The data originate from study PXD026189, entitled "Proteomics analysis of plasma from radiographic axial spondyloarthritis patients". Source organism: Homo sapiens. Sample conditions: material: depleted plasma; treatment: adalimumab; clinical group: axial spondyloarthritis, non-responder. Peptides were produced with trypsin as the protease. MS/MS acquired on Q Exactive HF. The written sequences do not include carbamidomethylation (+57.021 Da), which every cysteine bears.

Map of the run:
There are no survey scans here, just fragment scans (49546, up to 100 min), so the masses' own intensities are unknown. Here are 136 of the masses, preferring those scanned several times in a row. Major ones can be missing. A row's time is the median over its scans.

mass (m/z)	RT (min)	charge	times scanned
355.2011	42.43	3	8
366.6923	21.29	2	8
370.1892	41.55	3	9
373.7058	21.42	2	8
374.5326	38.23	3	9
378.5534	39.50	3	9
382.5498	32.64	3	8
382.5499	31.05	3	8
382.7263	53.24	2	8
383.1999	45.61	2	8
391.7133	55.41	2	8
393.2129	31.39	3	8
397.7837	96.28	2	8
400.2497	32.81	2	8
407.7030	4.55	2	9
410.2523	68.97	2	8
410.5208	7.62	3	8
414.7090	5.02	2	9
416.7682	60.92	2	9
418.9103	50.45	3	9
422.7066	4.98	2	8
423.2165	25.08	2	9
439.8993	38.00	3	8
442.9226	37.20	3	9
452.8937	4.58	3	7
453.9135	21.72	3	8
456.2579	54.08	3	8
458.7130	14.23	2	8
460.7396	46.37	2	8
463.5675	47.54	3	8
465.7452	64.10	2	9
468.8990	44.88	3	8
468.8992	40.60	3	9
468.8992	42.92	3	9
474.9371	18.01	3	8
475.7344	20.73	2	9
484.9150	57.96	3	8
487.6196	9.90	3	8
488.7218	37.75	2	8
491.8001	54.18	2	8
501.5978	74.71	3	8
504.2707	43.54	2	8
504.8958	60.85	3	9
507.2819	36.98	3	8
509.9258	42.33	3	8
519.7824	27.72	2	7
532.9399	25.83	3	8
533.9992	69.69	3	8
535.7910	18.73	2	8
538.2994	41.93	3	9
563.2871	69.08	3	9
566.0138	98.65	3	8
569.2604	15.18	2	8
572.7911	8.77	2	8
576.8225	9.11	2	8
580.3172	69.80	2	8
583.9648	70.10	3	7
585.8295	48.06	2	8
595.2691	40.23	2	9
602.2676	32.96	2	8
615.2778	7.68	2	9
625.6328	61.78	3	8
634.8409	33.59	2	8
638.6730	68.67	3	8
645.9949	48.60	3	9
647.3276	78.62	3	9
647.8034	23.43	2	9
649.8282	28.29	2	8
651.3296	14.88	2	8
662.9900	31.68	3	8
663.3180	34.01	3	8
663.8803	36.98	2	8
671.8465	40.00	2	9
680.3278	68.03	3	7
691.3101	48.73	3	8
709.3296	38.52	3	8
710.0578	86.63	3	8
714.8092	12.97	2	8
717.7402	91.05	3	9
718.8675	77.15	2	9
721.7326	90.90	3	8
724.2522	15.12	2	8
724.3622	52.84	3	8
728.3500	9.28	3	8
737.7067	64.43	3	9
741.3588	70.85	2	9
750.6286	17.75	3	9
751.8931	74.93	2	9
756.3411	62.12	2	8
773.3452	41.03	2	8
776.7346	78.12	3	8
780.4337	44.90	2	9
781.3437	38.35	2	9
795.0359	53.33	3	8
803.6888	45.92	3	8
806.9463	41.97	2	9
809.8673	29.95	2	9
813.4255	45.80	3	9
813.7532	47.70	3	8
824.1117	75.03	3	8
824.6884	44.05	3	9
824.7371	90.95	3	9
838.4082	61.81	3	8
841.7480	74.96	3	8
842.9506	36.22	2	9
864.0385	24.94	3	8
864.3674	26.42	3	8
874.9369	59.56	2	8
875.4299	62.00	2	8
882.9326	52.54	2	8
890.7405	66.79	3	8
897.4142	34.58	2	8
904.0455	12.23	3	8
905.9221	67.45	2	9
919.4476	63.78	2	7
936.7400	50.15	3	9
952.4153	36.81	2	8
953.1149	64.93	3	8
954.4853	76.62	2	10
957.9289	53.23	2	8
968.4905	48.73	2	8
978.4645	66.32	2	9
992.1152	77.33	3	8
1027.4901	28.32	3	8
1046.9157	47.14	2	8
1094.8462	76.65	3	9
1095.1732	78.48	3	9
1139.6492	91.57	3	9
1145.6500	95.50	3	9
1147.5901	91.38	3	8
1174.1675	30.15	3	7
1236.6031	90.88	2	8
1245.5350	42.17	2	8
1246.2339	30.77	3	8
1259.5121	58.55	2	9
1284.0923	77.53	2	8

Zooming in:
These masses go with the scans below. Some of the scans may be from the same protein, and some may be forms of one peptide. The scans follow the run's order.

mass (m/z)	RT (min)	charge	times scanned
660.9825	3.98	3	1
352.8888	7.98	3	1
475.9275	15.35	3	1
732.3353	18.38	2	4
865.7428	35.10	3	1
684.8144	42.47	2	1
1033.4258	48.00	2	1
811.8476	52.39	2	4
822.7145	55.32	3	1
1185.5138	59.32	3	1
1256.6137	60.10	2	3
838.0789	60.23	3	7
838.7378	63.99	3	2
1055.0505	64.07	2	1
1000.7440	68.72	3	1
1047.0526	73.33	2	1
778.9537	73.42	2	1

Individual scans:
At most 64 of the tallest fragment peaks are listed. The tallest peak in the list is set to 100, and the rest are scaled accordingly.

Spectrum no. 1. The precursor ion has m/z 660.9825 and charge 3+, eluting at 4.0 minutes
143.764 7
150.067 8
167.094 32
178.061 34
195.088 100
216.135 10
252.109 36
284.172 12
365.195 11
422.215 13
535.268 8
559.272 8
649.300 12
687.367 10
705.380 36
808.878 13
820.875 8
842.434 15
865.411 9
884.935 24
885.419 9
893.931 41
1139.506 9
Fragment assignments: 284.172 is y2, 535.268 is y5, 705.380 is y7, 842.434 is y8, 808.878 is y15^2, 865.411 is y16^2, 893.931 is y17^2, 195.088 is b2, 252.109 is b3, 365.195 is b4, 422.215 is b5, 559.272 is b6, 1139.506 is b11, 820.875 is b16^2, 884.935 is y17-H2O^2, 885.419 is y17-NH3^2, 167.094 is a2
What it could be:
1. GHGLGHGHEQ(deam)QHGLGHGHK	0.55
2. GHGLGHGHEQQ(deam)HGLGHGHK	0.40
Protein: Kininogen-1 (KNG1, P01042)

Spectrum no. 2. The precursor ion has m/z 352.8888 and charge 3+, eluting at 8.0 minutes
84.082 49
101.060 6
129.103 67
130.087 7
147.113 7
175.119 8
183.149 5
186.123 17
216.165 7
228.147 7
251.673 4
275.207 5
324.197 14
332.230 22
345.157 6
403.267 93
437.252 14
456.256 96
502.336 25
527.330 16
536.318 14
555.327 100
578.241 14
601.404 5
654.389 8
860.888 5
Fragment assignments: 147.113 is y1, 275.207 is y2, 332.230 is y3, 403.267 is y4, 502.336 is y5, 251.673 is y5^2, 601.404 is y6, 228.147 is b2, 456.256 is b4, 555.327 is b5, 654.389 is b6, 129.103 is y1-H2O, 130.087 is y1-NH3, 527.330 is a5, 186.123 is int(GK), 84.082 is imm(K-NH3)
What it could be:
1. ARVQ(deam)VVAGKK	0.98
Protein: Kininogen-1 (KNG1, P01042)

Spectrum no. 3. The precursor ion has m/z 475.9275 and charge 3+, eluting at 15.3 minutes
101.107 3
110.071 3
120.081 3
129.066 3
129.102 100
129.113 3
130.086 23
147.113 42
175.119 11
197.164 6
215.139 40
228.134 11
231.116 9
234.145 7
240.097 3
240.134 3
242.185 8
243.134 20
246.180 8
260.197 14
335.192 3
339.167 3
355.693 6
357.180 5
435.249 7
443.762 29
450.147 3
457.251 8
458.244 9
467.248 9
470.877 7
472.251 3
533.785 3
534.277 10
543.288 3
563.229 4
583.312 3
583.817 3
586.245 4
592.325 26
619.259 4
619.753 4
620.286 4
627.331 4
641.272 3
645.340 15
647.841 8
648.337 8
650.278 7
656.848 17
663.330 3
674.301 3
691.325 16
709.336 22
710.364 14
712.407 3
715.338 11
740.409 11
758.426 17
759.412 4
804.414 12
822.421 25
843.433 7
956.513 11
Fragment assignments: 147.113 is y1, 234.145 is y2, 335.192 is y3, 472.251 is y4, 715.338 is y6, 843.433 is y7, 956.513 is y8, 592.325 is y10^2, 656.848 is y11^2, 243.134 is b2, 129.102 is y1-H2O, 130.086 is y1-NH3, 533.785 is y9-H2O^2, 534.277 is y9-NH3^2, 583.817 is y10-NH3^2, 647.841 is y11-H2O^2, 648.337 is y11-NH3^2, 215.139 is a2, 101.107 is imm(K), 110.071 is imm(H)
What it could be:
1. IEVQLKNEHTSK	0.99
Protein: Vitamin K-dependent protein S (PROS1, P07225)
Apparently also in the isolation window: KLCM(ox)AALK [z=2] - 242.185 is b2, 260.197 is y2, 620.286 is b5, 691.325 is b6, 709.336 is y6, 804.414 is b7, 822.421 is y7

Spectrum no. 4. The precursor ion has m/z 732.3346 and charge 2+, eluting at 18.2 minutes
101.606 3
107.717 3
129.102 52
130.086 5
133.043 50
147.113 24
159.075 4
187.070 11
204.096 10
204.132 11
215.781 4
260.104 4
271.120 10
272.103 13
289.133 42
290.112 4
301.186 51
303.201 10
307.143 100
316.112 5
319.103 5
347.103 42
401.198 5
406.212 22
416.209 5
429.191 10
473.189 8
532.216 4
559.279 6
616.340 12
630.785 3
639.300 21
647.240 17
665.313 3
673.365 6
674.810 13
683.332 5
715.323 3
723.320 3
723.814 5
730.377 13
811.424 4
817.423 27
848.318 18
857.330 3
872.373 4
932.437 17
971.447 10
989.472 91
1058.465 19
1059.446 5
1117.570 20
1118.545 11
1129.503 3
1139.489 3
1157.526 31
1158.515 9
Fragment assignments: 147.113 is y1, 307.143 is y2, 406.212 is y3, 616.340 is y5, 673.365 is y6, 817.423 is y8, 932.437 is y9, 989.472 is y10, 1117.570 is y11, 559.279 is y11^2, 639.300 is y12^2, 674.810 is y13^2, 187.070 is b2, 347.103 is b3, 532.216 is b5, 647.240 is b6, 848.318 is b9, 473.189 is b10^2, 1058.465 is b11, 1157.526 is b12, 129.102 is y1-H2O, 130.086 is y1-NH3, 289.133 is y2-H2O, 290.112 is y2-NH3, 971.447 is y10-H2O, 630.785 is y12-NH3^2, 159.075 is a2, 319.103 is a3, 723.320 is precursor-H2O^2, 723.814 is precursor-NH3^2, 260.104 is int(VC), 133.043 is imm(C(cam))
What it could be:
1. DACKGDSGGPLVCK	0.99
Protein: Plasma kallikrein (KLKB1, P03952)

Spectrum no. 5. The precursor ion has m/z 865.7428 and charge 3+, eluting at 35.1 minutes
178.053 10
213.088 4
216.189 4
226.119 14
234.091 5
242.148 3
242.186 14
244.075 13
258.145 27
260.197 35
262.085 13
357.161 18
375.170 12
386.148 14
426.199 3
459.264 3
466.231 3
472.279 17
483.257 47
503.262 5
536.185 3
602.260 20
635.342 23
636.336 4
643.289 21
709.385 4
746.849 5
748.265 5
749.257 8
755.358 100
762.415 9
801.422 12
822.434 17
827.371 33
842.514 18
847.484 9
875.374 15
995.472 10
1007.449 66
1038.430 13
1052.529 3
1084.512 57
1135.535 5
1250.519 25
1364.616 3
Fragment assignments: nothing assigned
What it could be: not identified

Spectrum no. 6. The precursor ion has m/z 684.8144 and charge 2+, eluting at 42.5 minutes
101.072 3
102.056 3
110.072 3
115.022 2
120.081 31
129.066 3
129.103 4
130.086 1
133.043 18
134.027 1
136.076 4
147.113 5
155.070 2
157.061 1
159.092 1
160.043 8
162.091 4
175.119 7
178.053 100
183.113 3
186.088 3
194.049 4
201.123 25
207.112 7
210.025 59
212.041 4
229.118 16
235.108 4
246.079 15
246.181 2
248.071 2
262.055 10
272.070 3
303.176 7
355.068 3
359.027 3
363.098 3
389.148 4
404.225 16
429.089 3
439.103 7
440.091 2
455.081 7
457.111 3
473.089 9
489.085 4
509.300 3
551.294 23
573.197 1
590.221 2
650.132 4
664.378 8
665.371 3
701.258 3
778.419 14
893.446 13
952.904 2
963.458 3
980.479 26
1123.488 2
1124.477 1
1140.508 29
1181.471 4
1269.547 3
Fragment assignments: 175.119 is y1, 303.176 is y2, 404.225 is y3, 551.294 is y4, 664.378 is y5, 778.419 is y6, 893.446 is y7, 980.479 is y8, 1140.508 is y9, 1269.547 is y10, 229.118 is b2, 389.148 is b3, 963.458 is y8-NH3, 1123.488 is y9-NH3, 573.197 is b5-H2O, 201.123 is a2, 363.098 is int(CSD), 101.072 is imm(Q), 102.056 is imm(E), 120.081 is imm(F), 133.043 is imm(C(cam))
What it could be:
1. VECSDNLFTQR	0.99
Protein: Mannan-binding lectin serine protease 1 (MASP1, P48740)

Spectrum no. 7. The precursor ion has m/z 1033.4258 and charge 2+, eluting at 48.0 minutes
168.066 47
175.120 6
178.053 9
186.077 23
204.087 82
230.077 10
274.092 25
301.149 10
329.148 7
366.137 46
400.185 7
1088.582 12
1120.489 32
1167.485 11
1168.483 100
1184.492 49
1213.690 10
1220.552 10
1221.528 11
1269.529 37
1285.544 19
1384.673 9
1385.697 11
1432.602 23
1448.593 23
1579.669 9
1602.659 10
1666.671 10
Fragment assignments: 175.120 is y1, 1168.483 is y9, 1269.529 is y10, 1432.602 is y11, 1666.671 is y13, 230.077 is b3, 329.148 is b4, 400.185 is b5, 301.149 is a4
What it could be:
1. GGDVASM(ox)YTPNAQYCQ(deam)MR	0.35
2. GGDVASM(ox)YTPNAQ(deam)YCQMR	0.30
3. GGDVASM(ox)YTPN(deam)AQYCQMR	0.15
4. GGDVASMYTPN(deam)AQYCQM(ox)R	0.05
5. something unlisted	0.15
Protein: Plasma kallikrein (KLKB1, P03952)

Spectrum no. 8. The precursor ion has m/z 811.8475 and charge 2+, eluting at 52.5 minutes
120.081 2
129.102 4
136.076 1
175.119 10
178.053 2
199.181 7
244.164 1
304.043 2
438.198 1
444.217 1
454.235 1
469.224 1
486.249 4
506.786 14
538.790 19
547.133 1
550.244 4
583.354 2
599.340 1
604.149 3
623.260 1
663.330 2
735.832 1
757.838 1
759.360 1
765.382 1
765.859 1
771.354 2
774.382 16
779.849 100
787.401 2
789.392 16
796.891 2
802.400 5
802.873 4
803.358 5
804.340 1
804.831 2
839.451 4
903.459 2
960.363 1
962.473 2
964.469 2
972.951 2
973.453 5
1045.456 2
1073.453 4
Fragment assignments: nothing assigned
What it could be: no confident match

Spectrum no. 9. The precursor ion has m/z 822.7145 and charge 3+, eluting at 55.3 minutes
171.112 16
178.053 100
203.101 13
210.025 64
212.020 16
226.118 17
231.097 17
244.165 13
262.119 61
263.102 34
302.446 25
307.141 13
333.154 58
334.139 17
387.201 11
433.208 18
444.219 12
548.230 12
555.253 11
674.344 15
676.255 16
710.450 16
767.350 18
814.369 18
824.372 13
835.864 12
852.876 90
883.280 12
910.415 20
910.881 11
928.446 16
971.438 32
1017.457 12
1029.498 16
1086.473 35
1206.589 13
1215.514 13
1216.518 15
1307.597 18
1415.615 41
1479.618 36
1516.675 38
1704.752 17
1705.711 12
Fragment assignments: 307.141 is y2, 555.253 is y4, 928.446 is y8, 1029.498 is y9, 1307.597 is y11, 1479.618 is y13, 1704.752 is y15, 852.876 is y15^2, 1017.457 is y18^2, 262.119 is b2, 333.154 is b3, 676.255 is int(PQGDYD)
What it could be:
1. FNAVLTN(deam)PQGDYDTSTGKFTCK with an M+1 precursor	0.55
2. FN(deam)AVLTNPQGDYDTSTGKFTCK with an M+1 precursor	0.20
3. FN(deam)AVLTN(deam)PQGDYDTSTGKFTCK	0.15
Protein: Complement C1q subcomponent subunit C (C1QC, P02747)

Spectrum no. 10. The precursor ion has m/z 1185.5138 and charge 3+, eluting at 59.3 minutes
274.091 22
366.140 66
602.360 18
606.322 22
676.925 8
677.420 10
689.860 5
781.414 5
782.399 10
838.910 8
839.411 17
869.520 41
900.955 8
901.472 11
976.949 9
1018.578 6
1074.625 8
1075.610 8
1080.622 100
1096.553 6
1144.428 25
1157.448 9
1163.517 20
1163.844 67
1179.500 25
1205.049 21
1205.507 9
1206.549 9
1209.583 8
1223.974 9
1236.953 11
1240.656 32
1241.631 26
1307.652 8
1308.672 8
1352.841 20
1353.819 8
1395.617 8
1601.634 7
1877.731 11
Fragment assignments: 602.360 is y6, 869.520 is y9, 1080.622 is y11, 1240.656 is y12, 839.411 is y17^2, 976.949 is y19^2, 1877.731 is b16, 1179.500 is precursor-H2O^3
What it could be:
1. QCRPNGMWDGETAVCDN(deam)GAGHCPNPGISLGAVR	0.30
2. QCRPN(deam)GMWDGETAVCDNGAGHCPNPGISLGAVR	0.15
3. QCRPNGMWDGETAVCDNGAGHCPNPGISLGAVR with an M+1 precursor	0.05
4. something unlisted	0.50
Protein: Complement C2 (C2, P06681), if the peptide is right

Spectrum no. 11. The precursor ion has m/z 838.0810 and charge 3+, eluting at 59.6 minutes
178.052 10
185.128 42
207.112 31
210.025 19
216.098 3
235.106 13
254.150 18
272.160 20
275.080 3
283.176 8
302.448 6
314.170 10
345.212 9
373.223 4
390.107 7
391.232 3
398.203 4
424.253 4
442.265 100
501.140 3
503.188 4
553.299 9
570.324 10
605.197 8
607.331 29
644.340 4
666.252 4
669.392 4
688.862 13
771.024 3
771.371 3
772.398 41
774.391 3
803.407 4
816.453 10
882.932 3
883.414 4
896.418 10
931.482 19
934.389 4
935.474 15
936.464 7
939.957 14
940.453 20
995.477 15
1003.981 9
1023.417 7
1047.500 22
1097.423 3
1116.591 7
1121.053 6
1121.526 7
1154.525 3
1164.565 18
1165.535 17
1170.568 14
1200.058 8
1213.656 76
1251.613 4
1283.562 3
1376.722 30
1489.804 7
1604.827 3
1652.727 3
Fragment assignments: 345.212 is y3, 442.265 is y4, 570.324 is y5, 669.392 is y6, 816.453 is y7, 931.482 is y8, 1213.656 is y11, 607.331 is y11^2, 1376.722 is y12, 688.862 is y12^2, 1489.804 is y13, 1604.827 is y14, 882.932 is y15^2, 939.957 is y16^2, 1003.981 is y17^2, 1047.500 is y18^2, 1200.058 is y21^2, 185.128 is b2, 272.160 is b3, 1023.417 is b9, 424.253 is y4-H2O, 553.299 is y5-NH3, 995.477 is y17-NH3^2, 254.150 is b3-H2O, 207.112 is int(SF-CO), 216.098 is int(SQ), 235.106 is int(SF), 275.080 is int(NC), 283.176 is int(PGK), 390.107 is int(NCD), 398.203 is int(PGKD), 503.188 is int(NCDI), 644.340 is int(PGKDFV), 940.453 is y16^2+i
What it could be:
1. IASFSQNCDIYPGKDFVQPPTK	0.99
Protein: Kininogen-1 (KNG1, P01042)

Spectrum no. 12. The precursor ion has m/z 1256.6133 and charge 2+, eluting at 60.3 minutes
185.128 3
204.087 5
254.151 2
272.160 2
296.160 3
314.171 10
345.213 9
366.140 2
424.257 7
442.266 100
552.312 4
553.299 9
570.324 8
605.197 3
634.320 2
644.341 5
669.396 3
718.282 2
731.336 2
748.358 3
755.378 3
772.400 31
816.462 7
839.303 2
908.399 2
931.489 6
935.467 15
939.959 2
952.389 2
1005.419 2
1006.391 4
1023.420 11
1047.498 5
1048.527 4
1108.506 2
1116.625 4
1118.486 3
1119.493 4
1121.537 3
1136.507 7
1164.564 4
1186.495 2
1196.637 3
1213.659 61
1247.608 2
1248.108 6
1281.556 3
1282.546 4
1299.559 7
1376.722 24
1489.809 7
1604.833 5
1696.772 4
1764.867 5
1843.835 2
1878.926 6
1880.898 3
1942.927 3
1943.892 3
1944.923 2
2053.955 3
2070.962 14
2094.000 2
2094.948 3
Same neutral mass as scan 11, in a different charge state. Recurring here: scan 11's y7, y8, y11, y12, y13, y14, y16^2 and y18^2.
Fragment assignments: 345.213 is y3, 442.266 is y4, 570.324 is y5, 669.396 is y6, 816.462 is y7, 931.489 is y8, 1213.659 is y11, 1376.722 is y12, 1489.809 is y13, 1604.833 is y14, 1764.867 is y15, 1878.926 is y16, 939.959 is y16^2, 2094.000 is y18, 1047.498 is y18^2, 1164.564 is y20^2, 185.128 is b2, 272.160 is b3, 634.320 is b6, 748.358 is b7, 908.399 is b8, 1023.420 is b9, 1136.507 is b10, 1299.559 is b11, 1696.772 is b15, 1843.835 is b16, 2070.962 is b18, 424.257 is y4-H2O, 552.312 is y5-H2O, 553.299 is y5-NH3, 1196.637 is y11-NH3, 254.151 is b3-H2O, 731.336 is b7-NH3, 1005.419 is b9-H2O, 1006.391 is b9-NH3, 1118.486 is b10-H2O, 1281.556 is b11-H2O, 1282.546 is b11-NH3, 2053.955 is b18-NH3, 1108.506 is a10, 1247.608 is precursor-H2O^2, 1248.108 is precursor-NH3^2, 296.160 is int(PPT), 644.341 is int(PGKDFV), 1119.493 is b10-H2O+i
What it could be:
1. IASFSQNCDIYPGKDFVQPPTK	0.99
Protein: Kininogen-1 (KNG1, P01042)

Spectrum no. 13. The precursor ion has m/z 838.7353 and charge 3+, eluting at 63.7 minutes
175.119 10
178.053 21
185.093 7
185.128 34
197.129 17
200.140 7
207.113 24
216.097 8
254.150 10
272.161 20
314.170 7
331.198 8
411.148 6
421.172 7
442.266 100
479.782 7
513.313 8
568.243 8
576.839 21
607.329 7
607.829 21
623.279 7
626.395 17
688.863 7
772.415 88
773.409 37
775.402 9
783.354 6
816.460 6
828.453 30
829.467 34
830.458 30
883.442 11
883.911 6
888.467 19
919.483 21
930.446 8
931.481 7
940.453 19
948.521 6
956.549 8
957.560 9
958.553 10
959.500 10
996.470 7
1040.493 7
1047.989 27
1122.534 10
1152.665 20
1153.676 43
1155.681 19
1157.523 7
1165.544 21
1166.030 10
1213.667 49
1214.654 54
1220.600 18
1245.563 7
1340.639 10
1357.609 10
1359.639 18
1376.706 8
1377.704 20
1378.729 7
Fragment assignments: 442.266 is y4, 816.460 is y7, 931.481 is y8, 1213.667 is y11, 607.329 is y11^2, 1376.706 is y12, 688.863 is y12^2, 940.453 is y16^2, 1047.989 is y18^2, 185.128 is b2, 272.161 is b3, 254.150 is b3-H2O, 783.354 is b14-NH3^2, 607.829 is y11^2+i, 1377.704 is y12+i
What it could be:
1. IASFSQN(deam)CDIYPGKDFVQPPTK with an M+1 precursor	0.70
2. IASFSQ(deam)N(deam)CDIYPGKDFVQPPTK	0.10
3. something unlisted	0.20
Protein: Kininogen-1 (KNG1, P01042)

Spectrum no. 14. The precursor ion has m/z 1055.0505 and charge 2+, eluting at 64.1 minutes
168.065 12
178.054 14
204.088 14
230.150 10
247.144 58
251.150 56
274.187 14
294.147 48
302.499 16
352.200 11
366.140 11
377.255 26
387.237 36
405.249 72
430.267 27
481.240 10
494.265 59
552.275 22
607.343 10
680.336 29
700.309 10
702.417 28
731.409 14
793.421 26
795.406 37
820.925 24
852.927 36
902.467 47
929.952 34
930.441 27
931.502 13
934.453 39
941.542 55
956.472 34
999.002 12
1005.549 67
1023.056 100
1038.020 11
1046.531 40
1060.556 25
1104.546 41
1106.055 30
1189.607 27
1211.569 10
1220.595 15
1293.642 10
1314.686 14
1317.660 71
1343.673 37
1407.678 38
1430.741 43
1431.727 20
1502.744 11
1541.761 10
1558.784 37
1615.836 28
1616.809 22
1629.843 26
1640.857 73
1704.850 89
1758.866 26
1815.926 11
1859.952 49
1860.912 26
Fragment assignments: 294.147 is y2, 494.265 is y4, 607.343 is y5, 795.406 is y7, 1005.549 is y9, 1293.642 is y11, 1407.678 is y12, 1704.850 is y15, 852.927 is y15^2, 934.453 is y16^2, 405.249 is b3, 702.417 is b6, 1104.546 is b9, 1314.686 is b11, 1502.744 is b13, 1615.836 is b14, 1815.926 is b16, 230.150 is y2-CH4SO, 430.267 is y4-CH4SO, 731.409 is y7-CH4SO, 941.542 is y9-CH4SO, 1343.673 is y12-CH4SO, 1640.857 is y15-CH4SO, 820.925 is y15-CH4SO^2, 387.237 is b3-H2O, 377.255 is a3, 1046.531 is precursor-NH3^2, 700.309 is int(PTVNCQ)
What it could be:
1. KIYPTVNCQPLGMISLM(ox)K	0.99
Protein: Kininogen-1 (KNG1, P01042)

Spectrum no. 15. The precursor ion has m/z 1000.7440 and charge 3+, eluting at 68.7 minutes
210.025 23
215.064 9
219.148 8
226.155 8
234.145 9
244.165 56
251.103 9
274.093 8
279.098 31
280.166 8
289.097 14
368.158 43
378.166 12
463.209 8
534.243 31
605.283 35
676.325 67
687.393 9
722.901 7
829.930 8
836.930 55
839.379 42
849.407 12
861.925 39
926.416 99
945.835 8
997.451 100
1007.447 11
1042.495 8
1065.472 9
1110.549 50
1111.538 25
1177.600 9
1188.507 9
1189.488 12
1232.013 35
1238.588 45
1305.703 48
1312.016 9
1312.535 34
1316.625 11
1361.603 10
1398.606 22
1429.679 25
Fragment assignments: 463.209 is y4, 534.243 is y5, 605.283 is y6, 676.325 is y7, 839.379 is y8, 926.416 is y9, 997.451 is y10, 1110.549 is y11, 1238.588 is y13, 1398.606 is y14, 1007.447 is y19^2, 1188.507 is y22^2, 1232.013 is y23^2, 1312.016 is y24^2, 279.098 is b2, 378.166 is b3, 945.835 is b16^2, 1189.488 is b21-H2O^2, 251.103 is a2, 289.097 is int(CGA)
What it could be:
1. YDVCSCSDGRECLCGALASYAAACAGR	0.99
Protein: von Willebrand factor (VWF, P04275)

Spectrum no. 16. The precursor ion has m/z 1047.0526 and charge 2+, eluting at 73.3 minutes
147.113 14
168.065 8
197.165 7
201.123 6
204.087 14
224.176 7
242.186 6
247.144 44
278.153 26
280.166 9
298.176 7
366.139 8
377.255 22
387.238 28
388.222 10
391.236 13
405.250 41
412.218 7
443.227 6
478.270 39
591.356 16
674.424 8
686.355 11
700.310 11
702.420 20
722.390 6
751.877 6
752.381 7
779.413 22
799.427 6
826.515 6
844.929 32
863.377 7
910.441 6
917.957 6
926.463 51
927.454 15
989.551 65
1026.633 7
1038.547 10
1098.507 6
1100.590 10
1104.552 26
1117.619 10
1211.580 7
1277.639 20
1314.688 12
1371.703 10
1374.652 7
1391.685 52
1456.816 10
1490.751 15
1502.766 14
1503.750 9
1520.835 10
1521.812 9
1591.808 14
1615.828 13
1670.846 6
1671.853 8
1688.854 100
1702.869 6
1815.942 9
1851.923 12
Against scan 14, the neutral mass is about 16.00 Da lighter. The peaks in common include that scan's b3, b6, b9, b11, b13, b14 and b16. Shifted by that mass: scan 14's y2 to 278.153, y4 to 478.270, y5 to 591.356, y7 to 779.413, y9 to 989.551.
Fragment assignments: 147.113 is y1, 278.153 is y2, 391.236 is y3, 478.270 is y4, 591.356 is y5, 722.390 is y6, 779.413 is y7, 989.551 is y9, 1117.619 is y10, 1277.639 is y11, 1391.685 is y12, 1490.751 is y13, 1591.808 is y14, 1688.854 is y15, 844.929 is y15^2, 1851.923 is y16, 926.463 is y16^2, 242.186 is b2, 405.250 is b3, 702.420 is b6, 1104.552 is b9, 1314.688 is b11, 1371.703 is b12, 686.355 is b12^2, 1502.766 is b13, 751.877 is b13^2, 1615.828 is b14, 1702.869 is b15, 1815.942 is b16, 1100.590 is y10-NH3, 1374.652 is y12-NH3, 1670.846 is y15-H2O, 917.957 is y16-NH3^2, 224.176 is b2-H2O, 387.238 is b3-H2O, 388.222 is b3-NH3, 799.427 is b7-NH3, 377.255 is a3, 674.424 is a6, 1038.547 is precursor-NH3^2, 201.123 is int(TV), 280.166 is int(PTV-H2O), 298.176 is int(PTV), 412.218 is int(PTVN), 700.310 is int(PTVNCQ), 752.381 is b13^2+i, 1671.853 is y15-H2O+i
What it could be:
1. KIYPTVNCQPLGMISLMK	0.99
Protein: Kininogen-1 (KNG1, P01042)

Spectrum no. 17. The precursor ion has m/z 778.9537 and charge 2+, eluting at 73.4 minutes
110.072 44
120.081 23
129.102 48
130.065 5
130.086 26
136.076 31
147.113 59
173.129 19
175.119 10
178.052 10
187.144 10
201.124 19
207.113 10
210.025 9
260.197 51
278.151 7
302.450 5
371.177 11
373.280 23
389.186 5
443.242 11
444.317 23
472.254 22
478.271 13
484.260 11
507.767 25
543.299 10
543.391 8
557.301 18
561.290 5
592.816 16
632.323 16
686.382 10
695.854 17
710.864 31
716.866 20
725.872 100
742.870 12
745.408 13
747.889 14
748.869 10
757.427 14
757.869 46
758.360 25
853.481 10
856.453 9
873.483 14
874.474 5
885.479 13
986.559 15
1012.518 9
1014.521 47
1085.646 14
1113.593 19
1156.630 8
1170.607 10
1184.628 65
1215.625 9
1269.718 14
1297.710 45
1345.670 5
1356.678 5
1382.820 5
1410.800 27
Fragment assignments: 147.113 is y1, 260.197 is y2, 373.280 is y3, 444.317 is y4, 543.391 is y5, 1085.646 is y10, 472.254 is b4, 686.382 is b6, 757.427 is b7, 885.479 is b8, 443.242 is b8^2, 1014.521 is b9, 507.767 is b9^2, 1113.593 is b10, 557.301 is b10^2, 1184.628 is b11, 592.816 is b11^2, 1297.710 is b12, 1410.800 is b13, 129.102 is y1-H2O, 130.086 is y1-NH3, 1156.630 is a11, 1269.718 is a12
What it could be:
1. SRLDTLAQEVALLK	0.99
Protein: Tetranectin (CLEC3B, P05452)

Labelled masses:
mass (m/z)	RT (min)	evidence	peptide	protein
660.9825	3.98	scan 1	GHGLGHGHEQ(deam)QHGLGHGHK (site uncertain)	KNG1
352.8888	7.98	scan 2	ARVQ(deam)VVAGKK	KNG1
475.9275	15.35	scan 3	IEVQLKNEHTSK	PROS1
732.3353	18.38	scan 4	DACKGDSGGPLVCK	KLKB1
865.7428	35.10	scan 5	unknown	-
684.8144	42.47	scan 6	VECSDNLFTQR	MASP1
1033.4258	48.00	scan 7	GGDVASM(ox)YTPNAQYCQ(deam)MR (site uncertain)	KLKB1
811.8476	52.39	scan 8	unknown	-
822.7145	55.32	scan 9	FNAVLTN(deam)PQGDYDTSTGKFTCK with an M+1 precursor (uncertain)	C1QC
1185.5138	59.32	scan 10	QCRPNGMWDGETAVCDN(deam)GAGHCPNPGISLGAVR (only a guess)	C2, if the peptide is right
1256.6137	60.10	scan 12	IASFSQNCDIYPGKDFVQPPTK	KNG1
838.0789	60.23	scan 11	IASFSQNCDIYPGKDFVQPPTK	KNG1
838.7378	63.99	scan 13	IASFSQN(deam)CDIYPGKDFVQPPTK with an M+1 precursor (uncertain)	KNG1
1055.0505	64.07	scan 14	KIYPTVNCQPLGMISLM(ox)K	KNG1
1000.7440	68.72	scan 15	YDVCSCSDGRECLCGALASYAAACAGR	VWF
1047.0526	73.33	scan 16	KIYPTVNCQPLGMISLMK	KNG1
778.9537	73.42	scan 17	SRLDTLAQEVALLK	CLEC3B

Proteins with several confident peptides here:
- Scans 1, 2, 11, 12, 13, 14 and 16: 4 peptides of Kininogen-1 (KNG1, P01042). These scans cover residues 241-262, 307-316, 363-380 and 458-476 of its 644 residues.
- Scans 4 and 7: 2 peptides of Plasma kallikrein (KLKB1, P03952). These scans cover residues 33-50 and 572-585 of its 638 residues.